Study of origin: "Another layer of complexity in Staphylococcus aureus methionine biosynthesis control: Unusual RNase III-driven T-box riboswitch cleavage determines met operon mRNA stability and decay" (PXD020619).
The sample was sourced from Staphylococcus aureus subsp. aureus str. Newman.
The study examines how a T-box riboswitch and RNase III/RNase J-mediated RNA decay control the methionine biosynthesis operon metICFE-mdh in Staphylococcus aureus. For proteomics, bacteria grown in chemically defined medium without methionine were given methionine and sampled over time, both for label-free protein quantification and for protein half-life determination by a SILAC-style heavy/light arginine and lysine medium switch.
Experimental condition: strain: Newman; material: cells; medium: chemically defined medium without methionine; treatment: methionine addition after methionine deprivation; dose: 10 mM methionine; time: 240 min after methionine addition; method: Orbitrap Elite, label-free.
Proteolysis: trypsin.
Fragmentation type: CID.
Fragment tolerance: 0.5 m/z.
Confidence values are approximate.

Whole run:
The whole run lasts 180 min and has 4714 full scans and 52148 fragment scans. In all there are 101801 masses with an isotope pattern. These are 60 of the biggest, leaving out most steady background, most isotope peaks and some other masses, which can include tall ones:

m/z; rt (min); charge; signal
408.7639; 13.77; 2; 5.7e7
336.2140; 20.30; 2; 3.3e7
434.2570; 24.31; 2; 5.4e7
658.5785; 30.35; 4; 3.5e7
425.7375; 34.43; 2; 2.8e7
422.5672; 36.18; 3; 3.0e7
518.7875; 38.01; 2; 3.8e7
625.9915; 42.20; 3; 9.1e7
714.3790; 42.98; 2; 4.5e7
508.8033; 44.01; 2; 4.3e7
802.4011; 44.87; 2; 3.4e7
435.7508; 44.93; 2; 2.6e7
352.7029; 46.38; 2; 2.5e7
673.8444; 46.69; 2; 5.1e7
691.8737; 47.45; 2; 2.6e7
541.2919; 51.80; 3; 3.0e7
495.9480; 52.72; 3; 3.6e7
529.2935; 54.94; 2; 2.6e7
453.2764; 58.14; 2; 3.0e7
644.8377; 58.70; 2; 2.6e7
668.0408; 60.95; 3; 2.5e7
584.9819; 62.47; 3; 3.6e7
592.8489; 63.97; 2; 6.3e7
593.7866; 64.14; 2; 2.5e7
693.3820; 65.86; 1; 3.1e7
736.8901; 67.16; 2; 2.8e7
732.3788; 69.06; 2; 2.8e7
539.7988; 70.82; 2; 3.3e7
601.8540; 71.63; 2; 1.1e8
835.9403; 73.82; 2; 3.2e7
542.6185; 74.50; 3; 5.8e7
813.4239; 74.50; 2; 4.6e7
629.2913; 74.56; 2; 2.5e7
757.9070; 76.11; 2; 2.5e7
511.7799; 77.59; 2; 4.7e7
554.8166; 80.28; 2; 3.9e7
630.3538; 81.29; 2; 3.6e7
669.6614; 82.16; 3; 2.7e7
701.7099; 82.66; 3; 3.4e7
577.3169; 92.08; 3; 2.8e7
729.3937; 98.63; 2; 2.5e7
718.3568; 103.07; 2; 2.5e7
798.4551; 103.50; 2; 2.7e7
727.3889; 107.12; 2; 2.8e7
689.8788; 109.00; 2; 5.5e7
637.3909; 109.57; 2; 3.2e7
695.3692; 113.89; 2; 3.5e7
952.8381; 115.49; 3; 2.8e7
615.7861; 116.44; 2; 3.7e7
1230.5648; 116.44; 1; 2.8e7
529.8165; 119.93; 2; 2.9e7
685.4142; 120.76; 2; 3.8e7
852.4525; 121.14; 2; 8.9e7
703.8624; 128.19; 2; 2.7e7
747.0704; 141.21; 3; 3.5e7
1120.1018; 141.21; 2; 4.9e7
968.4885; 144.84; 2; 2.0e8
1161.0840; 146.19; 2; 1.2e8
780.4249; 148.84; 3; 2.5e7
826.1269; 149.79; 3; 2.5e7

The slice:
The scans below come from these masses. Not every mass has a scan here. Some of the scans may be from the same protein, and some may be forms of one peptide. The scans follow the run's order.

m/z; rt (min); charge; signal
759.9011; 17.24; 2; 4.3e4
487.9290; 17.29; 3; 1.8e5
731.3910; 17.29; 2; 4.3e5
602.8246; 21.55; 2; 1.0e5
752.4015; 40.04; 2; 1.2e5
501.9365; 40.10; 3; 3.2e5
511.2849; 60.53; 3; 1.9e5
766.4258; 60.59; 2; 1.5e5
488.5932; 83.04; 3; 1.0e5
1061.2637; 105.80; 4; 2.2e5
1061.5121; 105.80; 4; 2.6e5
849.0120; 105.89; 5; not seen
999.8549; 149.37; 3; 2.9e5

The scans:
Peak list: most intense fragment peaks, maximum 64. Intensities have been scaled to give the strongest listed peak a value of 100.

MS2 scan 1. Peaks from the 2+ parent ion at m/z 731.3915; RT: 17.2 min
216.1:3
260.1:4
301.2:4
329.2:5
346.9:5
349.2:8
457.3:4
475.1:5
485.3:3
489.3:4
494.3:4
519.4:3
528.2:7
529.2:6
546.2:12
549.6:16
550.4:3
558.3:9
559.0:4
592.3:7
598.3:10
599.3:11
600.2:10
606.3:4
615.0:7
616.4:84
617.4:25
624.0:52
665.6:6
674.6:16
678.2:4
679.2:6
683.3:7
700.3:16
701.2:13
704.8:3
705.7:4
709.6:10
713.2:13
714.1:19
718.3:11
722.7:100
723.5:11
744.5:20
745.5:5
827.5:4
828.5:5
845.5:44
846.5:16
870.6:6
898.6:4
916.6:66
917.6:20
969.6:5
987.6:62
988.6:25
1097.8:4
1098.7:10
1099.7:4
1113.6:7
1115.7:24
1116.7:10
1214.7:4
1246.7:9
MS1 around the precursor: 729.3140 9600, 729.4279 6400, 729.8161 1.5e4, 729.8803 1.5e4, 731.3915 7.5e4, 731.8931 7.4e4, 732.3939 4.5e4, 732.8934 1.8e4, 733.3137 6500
Assignments:
| m/z | ion |
|---|---|
| 349.2 | y3 |
| 519.4 | y5 |
| 616.4 | y6 |
| 744.5 | y7 |
| 845.5 | y8 |
| 916.6 | y9 |
| 987.6 | y10 |
| 494.3 | y10++ |
| 1115.7 | y11 |
| 558.3 | y11++ |
| 1246.7 | y12 |
| 624.0 | y12++ |
| 674.6 | y13++ |
| 216.1 | b2 |
| 475.1 | b4 |
| 546.2 | b5 |
| 718.3 | b7 |
| 1113.6 | b11 |
| 1214.7 | b12 |
| 598.3 | y6-H2O |
| 827.5 | y8-H2O |
| 898.6 | y9-H2O |
| 969.6 | y10-H2O |
| 1097.8 | y11-H2O |
| 1098.7 | y11-NH3 |
| 329.2 | b3-H2O |
| 457.3 | b4-H2O |
| 528.2 | b5-H2O |
| 599.3 | b6-H2O |
| 700.3 | b7-H2O |
| 722.7 | prec-H2O++ |
| 745.5 | y7 M+1 |
| 917.6 | y9 M+1 |
| 988.6 | y10 M+1 |
| 1099.7 | y11-NH3 M+1 |
| 1116.7 | y11 M+1 |
Match: NTMQAATKPGITTK - very strong, 99%

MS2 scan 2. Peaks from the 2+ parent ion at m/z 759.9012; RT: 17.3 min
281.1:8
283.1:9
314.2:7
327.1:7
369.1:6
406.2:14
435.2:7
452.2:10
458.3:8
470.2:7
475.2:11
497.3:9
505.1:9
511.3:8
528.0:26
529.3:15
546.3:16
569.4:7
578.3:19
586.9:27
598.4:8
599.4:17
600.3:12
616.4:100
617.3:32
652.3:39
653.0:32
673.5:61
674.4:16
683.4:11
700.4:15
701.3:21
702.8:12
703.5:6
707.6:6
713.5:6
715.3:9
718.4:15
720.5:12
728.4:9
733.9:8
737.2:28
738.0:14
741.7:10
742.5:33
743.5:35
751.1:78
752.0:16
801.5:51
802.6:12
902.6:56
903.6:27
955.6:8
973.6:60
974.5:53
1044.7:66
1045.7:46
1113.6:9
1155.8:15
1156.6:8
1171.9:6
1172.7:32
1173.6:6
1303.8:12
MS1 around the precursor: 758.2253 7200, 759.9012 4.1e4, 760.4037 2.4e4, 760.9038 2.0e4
Assignments: none made
Match: none found

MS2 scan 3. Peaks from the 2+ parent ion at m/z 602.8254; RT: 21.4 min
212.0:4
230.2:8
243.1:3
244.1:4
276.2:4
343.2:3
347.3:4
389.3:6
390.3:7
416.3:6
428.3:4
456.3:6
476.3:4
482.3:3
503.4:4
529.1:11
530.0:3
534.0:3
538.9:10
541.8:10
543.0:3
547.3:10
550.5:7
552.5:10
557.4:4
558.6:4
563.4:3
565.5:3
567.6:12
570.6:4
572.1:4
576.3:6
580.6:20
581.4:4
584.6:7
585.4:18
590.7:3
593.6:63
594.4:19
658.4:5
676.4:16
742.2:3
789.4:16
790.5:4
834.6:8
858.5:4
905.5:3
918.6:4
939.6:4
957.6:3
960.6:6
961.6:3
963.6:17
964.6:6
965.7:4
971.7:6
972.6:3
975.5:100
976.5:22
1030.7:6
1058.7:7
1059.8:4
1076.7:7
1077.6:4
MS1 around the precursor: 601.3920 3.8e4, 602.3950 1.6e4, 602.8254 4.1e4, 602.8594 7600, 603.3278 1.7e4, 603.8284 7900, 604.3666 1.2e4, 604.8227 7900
Assignments:
| m/z | ion |
|---|---|
| 347.3 | y3 |
| 476.3 | y4 |
| 547.3 | y5 |
| 676.4 | y6 |
| 789.4 | y7 |
| 918.6 | y8 |
| 975.5 | y9 |
| 552.5 | y10++ |
| 230.2 | b2 |
| 416.3 | b4 |
| 858.5 | b8 |
| 1058.7 | b10 |
| 957.6 | y9-H2O |
| 593.6 | prec-H2O++ |
| 790.5 | y7 M+1 |
| 976.5 | y9 M+1 |
| 1059.8 | b10 M+1 |
Match: TKGEIEAEISK - very strong, 99%

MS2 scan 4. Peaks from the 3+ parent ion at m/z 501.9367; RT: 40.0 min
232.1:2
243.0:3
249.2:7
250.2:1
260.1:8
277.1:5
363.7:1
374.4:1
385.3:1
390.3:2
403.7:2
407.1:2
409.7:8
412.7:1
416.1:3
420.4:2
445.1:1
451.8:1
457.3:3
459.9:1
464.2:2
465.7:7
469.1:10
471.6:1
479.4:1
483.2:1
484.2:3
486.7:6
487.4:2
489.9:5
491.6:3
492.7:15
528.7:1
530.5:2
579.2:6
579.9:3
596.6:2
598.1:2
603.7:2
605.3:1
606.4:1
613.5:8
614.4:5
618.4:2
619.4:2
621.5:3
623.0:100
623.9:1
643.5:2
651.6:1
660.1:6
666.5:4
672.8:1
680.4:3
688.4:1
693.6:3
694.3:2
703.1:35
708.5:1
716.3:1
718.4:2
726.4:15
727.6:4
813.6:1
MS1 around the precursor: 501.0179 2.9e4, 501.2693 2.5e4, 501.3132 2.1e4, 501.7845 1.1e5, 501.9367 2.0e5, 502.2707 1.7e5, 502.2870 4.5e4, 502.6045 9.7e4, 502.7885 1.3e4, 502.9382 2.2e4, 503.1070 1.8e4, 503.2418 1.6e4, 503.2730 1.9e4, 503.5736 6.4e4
Assignments:
| m/z | ion |
|---|---|
| 530.5 | y4 |
| 623.0 | y11++ |
| 703.1 | y12++ |
| 469.1 | y12+++ |
| 260.1 | b2 |
| 409.7 | y11-H2O+++ |
| 232.1 | a2 |
Match: VC[Carbamidomethyl]STNEGLLNIKR - very strong, 99%

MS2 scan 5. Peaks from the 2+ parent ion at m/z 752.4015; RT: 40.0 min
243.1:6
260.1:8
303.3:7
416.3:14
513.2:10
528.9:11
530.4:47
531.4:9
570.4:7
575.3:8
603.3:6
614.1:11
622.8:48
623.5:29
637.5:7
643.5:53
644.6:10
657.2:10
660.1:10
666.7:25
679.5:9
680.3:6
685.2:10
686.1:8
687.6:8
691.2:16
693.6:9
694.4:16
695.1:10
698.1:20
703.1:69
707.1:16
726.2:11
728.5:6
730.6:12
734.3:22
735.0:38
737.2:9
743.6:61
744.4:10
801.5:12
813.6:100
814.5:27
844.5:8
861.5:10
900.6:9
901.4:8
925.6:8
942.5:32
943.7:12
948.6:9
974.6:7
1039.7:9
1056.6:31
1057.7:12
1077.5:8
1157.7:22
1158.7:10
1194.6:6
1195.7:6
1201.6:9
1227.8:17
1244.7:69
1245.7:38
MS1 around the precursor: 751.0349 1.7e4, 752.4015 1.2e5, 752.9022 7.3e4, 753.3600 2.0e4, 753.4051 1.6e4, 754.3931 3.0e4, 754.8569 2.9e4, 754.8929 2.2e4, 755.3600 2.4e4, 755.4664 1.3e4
Same neutral mass as scan 4, in a different charge state and at about the same time. Shared peaks include scan 4's b2, y4, y11++ and y12++.
Assignments:
| m/z | ion |
|---|---|
| 303.3 | y2 |
| 416.3 | y3 |
| 530.4 | y4 |
| 643.5 | y5 |
| 813.6 | y7 |
| 942.5 | y8 |
| 1056.6 | y9 |
| 528.9 | y9++ |
| 1157.7 | y10 |
| 1244.7 | y11 |
| 622.8 | y11++ |
| 703.1 | y12++ |
| 260.1 | b2 |
| 691.2 | b6 |
| 861.5 | b8 |
| 974.6 | b9 |
| 1201.6 | b11 |
| 513.2 | y4-NH3 |
| 925.6 | y8-NH3 |
| 570.4 | y10-H2O++ |
| 243.1 | b2-NH3 |
| 844.5 | b8-NH3 |
| 743.6 | prec-H2O++ |
| 531.4 | y4 M+1 |
| 644.6 | y5 M+1 |
| 814.5 | y7 M+1 |
| 943.7 | y8 M+1 |
| 1057.7 | y9 M+1 |
| 1158.7 | y10 M+1 |
| 1245.7 | y11 M+1 |
Match: VC[Carbamidomethyl]STNEGLLNIKR - very strong, 99%

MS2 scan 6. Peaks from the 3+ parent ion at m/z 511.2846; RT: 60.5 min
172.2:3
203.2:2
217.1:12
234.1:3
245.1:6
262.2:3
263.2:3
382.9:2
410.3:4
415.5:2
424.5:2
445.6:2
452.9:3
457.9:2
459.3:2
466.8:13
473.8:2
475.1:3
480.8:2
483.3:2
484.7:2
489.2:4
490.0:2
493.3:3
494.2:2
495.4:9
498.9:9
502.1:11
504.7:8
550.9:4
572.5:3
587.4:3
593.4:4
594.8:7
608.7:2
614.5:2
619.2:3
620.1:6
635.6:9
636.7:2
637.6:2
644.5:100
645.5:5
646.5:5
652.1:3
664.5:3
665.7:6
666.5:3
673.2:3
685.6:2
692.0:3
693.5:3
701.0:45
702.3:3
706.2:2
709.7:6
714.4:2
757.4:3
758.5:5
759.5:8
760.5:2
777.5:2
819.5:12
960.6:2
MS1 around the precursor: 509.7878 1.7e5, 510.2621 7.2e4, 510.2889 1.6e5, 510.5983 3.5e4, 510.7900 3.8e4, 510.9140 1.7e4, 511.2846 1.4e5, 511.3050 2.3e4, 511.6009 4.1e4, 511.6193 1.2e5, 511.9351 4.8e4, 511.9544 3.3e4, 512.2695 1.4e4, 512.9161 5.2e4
Assignments:
| m/z | ion |
|---|---|
| 459.3 | y4 |
| 572.5 | y5 |
| 644.5 | y11++ |
| 701.0 | y12++ |
| 245.1 | b2 |
| 693.5 | b12++ |
| 635.6 | y11-H2O++ |
| 217.1 | a2 |
Match: MIVKTEEELQALK - very strong, 99%

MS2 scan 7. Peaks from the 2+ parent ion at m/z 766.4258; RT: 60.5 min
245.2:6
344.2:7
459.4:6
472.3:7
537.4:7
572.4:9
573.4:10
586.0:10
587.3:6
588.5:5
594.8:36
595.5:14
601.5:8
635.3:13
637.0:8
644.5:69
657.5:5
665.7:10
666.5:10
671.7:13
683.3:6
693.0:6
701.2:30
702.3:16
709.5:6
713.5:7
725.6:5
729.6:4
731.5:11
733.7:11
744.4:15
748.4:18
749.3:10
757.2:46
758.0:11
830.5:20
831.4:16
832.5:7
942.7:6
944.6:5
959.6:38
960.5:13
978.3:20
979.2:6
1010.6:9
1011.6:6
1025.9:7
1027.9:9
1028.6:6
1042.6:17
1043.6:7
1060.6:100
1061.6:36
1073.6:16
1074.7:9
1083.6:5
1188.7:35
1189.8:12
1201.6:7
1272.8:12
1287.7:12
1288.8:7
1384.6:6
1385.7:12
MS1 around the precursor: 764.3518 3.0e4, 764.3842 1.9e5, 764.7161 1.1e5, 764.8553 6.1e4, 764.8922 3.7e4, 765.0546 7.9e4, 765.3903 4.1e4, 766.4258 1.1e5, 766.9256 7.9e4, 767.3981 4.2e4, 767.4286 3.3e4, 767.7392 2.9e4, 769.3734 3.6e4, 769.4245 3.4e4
The same neutral mass as scan 6, in a different charge state and at about the same time. Recurring here: that scan's b2, y4, y5, y11++ and y12++.
Assignments:
| m/z | ion |
|---|---|
| 459.4 | y4 |
| 572.4 | y5 |
| 830.5 | y7 |
| 959.6 | y8 |
| 1060.6 | y9 |
| 1188.7 | y10 |
| 594.8 | y10++ |
| 1287.7 | y11 |
| 644.5 | y11++ |
| 701.2 | y12++ |
| 245.2 | b2 |
| 344.2 | b3 |
| 472.3 | b4 |
| 573.4 | b5 |
| 1073.6 | b9 |
| 537.4 | b9++ |
| 1201.6 | b10 |
| 601.5 | b10++ |
| 637.0 | b11++ |
| 1385.7 | b12 |
| 1042.6 | y9-H2O |
| 586.0 | y10-H2O++ |
| 757.2 | prec-H2O++ |
| 1061.6 | y9 M+1 |
| 1074.7 | b9 M+1 |
| 1189.8 | y10 M+1 |
| 1288.8 | y11 M+1 |
Match: MIVKTEEELQALK - very strong, 99%

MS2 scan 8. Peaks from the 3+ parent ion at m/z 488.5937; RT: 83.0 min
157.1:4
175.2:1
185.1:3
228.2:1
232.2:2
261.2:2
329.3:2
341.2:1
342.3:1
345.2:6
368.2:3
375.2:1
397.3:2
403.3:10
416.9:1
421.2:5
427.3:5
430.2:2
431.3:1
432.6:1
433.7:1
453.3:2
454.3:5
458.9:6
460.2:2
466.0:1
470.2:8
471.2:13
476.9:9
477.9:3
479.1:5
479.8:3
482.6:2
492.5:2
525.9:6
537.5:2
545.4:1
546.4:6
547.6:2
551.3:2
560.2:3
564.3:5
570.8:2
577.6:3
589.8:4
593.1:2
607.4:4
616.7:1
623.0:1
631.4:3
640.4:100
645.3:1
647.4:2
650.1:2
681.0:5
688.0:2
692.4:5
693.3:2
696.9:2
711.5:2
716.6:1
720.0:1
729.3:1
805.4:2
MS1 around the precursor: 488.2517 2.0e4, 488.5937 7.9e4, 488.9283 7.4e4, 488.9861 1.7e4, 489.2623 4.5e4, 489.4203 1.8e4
Assignments:
| m/z | ion |
|---|---|
| 345.2 | y3 |
| 607.4 | y5 |
| 368.2 | y6++ |
| 525.9 | y8++ |
| 589.8 | y9++ |
| 640.4 | y10++ |
| 185.1 | b2 |
| 560.2 | b9++ |
Match: AITQWEKDFLGR - very strong, 99%

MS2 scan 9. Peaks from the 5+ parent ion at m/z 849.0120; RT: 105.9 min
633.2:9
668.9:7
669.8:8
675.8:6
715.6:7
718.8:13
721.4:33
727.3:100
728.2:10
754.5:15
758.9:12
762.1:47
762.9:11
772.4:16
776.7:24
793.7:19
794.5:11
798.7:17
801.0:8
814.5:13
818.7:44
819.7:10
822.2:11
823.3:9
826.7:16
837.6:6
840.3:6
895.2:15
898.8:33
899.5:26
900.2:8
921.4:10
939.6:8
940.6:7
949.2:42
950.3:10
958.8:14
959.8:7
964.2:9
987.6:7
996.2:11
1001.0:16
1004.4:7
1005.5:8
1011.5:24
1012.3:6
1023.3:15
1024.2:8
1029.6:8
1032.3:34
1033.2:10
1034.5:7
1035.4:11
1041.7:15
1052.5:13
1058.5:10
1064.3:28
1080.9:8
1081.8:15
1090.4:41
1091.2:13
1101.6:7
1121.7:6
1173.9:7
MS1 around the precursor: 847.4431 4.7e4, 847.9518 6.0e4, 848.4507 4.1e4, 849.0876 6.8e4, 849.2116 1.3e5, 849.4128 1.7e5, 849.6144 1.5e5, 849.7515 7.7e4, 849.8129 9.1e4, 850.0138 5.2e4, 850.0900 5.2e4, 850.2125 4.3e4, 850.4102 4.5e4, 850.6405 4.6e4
Assignments:
| m/z | ion |
|---|---|
| 794.5 | y7 |
| 668.9 | y12++ |
| 762.1 | y14++ |
| 818.7 | y15++ |
| 898.8 | y16++ |
| 949.2 | y17++ |
| 1041.7 | y19++ |
| 1090.4 | y20++ |
| 727.3 | y20+++ |
| 939.6 | b8 |
| 1052.5 | b9 |
| 1032.3 | b18++ |
| 921.4 | b8-H2O |
| 1034.5 | b9-H2O |
Match: ELFEEYGAISAPIHDENFPGQTC[Carbamidomethyl]ISVNEEVAHGIPSKR - strong, 90%

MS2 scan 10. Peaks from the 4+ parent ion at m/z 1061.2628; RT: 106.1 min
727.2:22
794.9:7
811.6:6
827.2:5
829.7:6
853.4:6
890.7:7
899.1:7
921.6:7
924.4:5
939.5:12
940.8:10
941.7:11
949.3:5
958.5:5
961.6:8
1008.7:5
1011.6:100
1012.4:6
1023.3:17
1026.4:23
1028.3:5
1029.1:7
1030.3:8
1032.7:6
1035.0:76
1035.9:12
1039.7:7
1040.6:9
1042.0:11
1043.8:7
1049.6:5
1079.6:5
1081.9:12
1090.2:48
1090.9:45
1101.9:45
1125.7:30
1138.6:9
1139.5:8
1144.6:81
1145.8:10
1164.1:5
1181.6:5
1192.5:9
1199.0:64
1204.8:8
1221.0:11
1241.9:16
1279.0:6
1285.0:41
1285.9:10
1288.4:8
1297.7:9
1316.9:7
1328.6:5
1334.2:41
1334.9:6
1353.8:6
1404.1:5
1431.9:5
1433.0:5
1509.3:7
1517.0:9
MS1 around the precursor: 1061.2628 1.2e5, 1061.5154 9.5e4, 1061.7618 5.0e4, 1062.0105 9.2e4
Assignments:
| m/z | ion |
|---|---|
| 1042.0 | y19++ |
| 1090.2 | y20++ |
| 727.2 | y20+++ |
| 1221.0 | y22++ |
| 1011.6 | y27+++ |
| 1035.0 | y28+++ |
| 1101.9 | y30+++ |
| 1125.7 | y31+++ |
| 1144.6 | y32+++ |
| 1199.0 | y33+++ |
| 1241.9 | y34+++ |
| 939.5 | b8 |
| 958.5 | b17++ |
| 1192.5 | b11-H2O |
Match: ELFEEYGAISAPIHDENFPGQTC[Carbamidomethyl]ISVNEEVAHGIPSKR via the M+1 peak - moderate, 65%; else ELFEEYGAISAPIHDENFPGQTC[Carbamidomethyl]ISVN[Deamidated]EEVAHGIPSKR - very weak, 10%

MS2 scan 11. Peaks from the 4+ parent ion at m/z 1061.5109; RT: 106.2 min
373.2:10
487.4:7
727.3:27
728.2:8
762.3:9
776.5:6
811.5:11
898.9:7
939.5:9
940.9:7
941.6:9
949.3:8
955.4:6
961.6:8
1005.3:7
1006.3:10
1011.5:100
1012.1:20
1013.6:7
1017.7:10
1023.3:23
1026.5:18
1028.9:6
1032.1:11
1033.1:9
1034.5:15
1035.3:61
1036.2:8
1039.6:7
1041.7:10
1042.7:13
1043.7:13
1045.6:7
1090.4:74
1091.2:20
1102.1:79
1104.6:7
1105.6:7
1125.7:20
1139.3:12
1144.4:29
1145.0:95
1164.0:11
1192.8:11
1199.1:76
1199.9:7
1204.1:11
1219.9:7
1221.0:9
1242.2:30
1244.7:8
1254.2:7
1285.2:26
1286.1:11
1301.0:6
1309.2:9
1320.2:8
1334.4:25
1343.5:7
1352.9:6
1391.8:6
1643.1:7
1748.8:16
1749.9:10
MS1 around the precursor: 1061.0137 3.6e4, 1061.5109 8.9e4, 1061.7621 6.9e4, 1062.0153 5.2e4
Assignments:
| m/z | ion |
|---|---|
| 487.4 | y4 |
| 762.3 | y14++ |
| 898.9 | y16++ |
| 1013.6 | y18++ |
| 1090.4 | y20++ |
| 1221.0 | y22++ |
| 1343.5 | y24++ |
| 941.6 | y25+++ |
| 1011.5 | y27+++ |
| 1035.3 | y28+++ |
| 1102.1 | y30+++ |
| 1125.7 | y31+++ |
| 1145.0 | y32+++ |
| 1199.1 | y33+++ |
| 1242.2 | y34+++ |
| 811.5 | b6 |
| 939.5 | b8 |
| 1139.3 | b10 |
| 1032.1 | b18++ |
| 373.2 | y3-NH3 |
| 1034.5 | b9-H2O |
| 1164.0 | y21++ or b21-H2O++ |
| 1285.2 | y35+++ or b35+++ |
Match: ELFEEYGAISAPIHDENFPGQTC[Carbamidomethyl]ISVN[Deamidated]EEVAHGIPSKR via the M+1 peak - moderate, 80%

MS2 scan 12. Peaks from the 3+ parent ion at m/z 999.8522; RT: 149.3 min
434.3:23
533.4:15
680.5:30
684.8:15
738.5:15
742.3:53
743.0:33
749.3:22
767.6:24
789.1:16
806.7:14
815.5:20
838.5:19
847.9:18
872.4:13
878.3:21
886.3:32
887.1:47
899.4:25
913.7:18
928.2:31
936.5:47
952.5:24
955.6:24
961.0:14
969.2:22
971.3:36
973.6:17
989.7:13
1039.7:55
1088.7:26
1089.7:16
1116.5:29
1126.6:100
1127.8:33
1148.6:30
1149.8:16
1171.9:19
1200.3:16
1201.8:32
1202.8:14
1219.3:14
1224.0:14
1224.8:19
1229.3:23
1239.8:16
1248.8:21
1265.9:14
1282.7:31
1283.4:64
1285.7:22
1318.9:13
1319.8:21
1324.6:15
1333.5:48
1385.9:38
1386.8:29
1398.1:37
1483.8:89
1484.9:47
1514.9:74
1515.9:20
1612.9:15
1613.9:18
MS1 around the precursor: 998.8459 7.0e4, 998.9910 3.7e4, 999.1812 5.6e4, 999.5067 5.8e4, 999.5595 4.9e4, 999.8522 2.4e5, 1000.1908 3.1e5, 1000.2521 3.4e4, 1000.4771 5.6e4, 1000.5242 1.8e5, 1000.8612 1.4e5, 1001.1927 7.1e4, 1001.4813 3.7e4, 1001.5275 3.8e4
Assignments:
| m/z | ion |
|---|---|
| 434.3 | y4 |
| 533.4 | y5 |
| 680.5 | y6 |
| 767.6 | y7 |
| 838.5 | y8 |
| 952.5 | y9 |
| 1039.7 | y10 |
| 1126.6 | y11 |
| 1239.8 | y12 |
| 1386.8 | y13 |
| 1483.8 | y14 |
| 742.3 | y14++ |
| 1612.9 | y15 |
| 899.4 | y17++ |
| 955.6 | y18++ |
| 989.7 | b9 |
| 1088.7 | b10 |
| 1201.8 | b11 |
| 1385.9 | b13 |
| 1514.9 | b14 |
| 806.7 | b15++ |
| 936.5 | b17++ |
| 1116.5 | b21++ |
| 1282.7 | b24++ |
| 1333.5 | b25++ |
| 1398.1 | b26++ |
| 749.3 | b14-H2O++ |
| 971.3 | b18-H2O++ |
| 1089.7 | b10 M+1 |
| 1127.8 | y11 M+1 |
| 1202.8 | b11 M+1 |
| 1484.9 | y14 M+1 |
| 1515.9 | b14 M+1 |
| 1613.9 | y15 M+1 |
Match: DKTLLTEGMVLAIEPFISSNASFVTEGK - very strong, 99%

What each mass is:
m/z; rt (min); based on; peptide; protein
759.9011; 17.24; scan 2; not assigned; -
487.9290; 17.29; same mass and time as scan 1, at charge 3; NTMQAATKPGITTK; map
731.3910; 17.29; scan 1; NTMQAATKPGITTK; map
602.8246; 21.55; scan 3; TKGEIEAEISK; Uncharacterized protein (A0A0H3K719)
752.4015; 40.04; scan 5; VC[Carbamidomethyl]STNEGLLNIKR; Uncharacterized protein (A0A0H3K719)
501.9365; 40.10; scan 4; VC[Carbamidomethyl]STNEGLLNIKR; Uncharacterized protein (A0A0H3K719)
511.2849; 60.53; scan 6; MIVKTEEELQALK; map
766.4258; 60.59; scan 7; MIVKTEEELQALK; map
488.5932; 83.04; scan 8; AITQWEKDFLGR; Uncharacterized protein (A0A0H3K719)
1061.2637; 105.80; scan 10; ELFEEYGAISAPIHDENFPGQTC[Carbamidomethyl]ISVNEEVAHGIPSKR via the M+1 peak (uncertain); map, if the peptide is right
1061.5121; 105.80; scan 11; ELFEEYGAISAPIHDENFPGQTC[Carbamidomethyl]ISVN[Deamidated]EEVAHGIPSKR via the M+1 peak (uncertain); map, if the peptide is right
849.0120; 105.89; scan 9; ELFEEYGAISAPIHDENFPGQTC[Carbamidomethyl]ISVNEEVAHGIPSKR; map
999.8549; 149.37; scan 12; DKTLLTEGMVLAIEPFISSNASFVTEGK; map

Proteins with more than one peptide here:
- Scans 1, 6, 7, 9 and 12: 4 peptides of Methionine aminopeptidase (map, P0A078). These scans cover residues 1-13, 24-37, 45-82 and 189-216 of its 252 residues. Scans 10 and 11 may belong here too.
- Scans 3, 4, 5 and 8: 3 peptides of Uncharacterized protein (NWMN_0420, A0A0H3K719). These scans cover residues 4-26 and 55-67 of its 120 residues.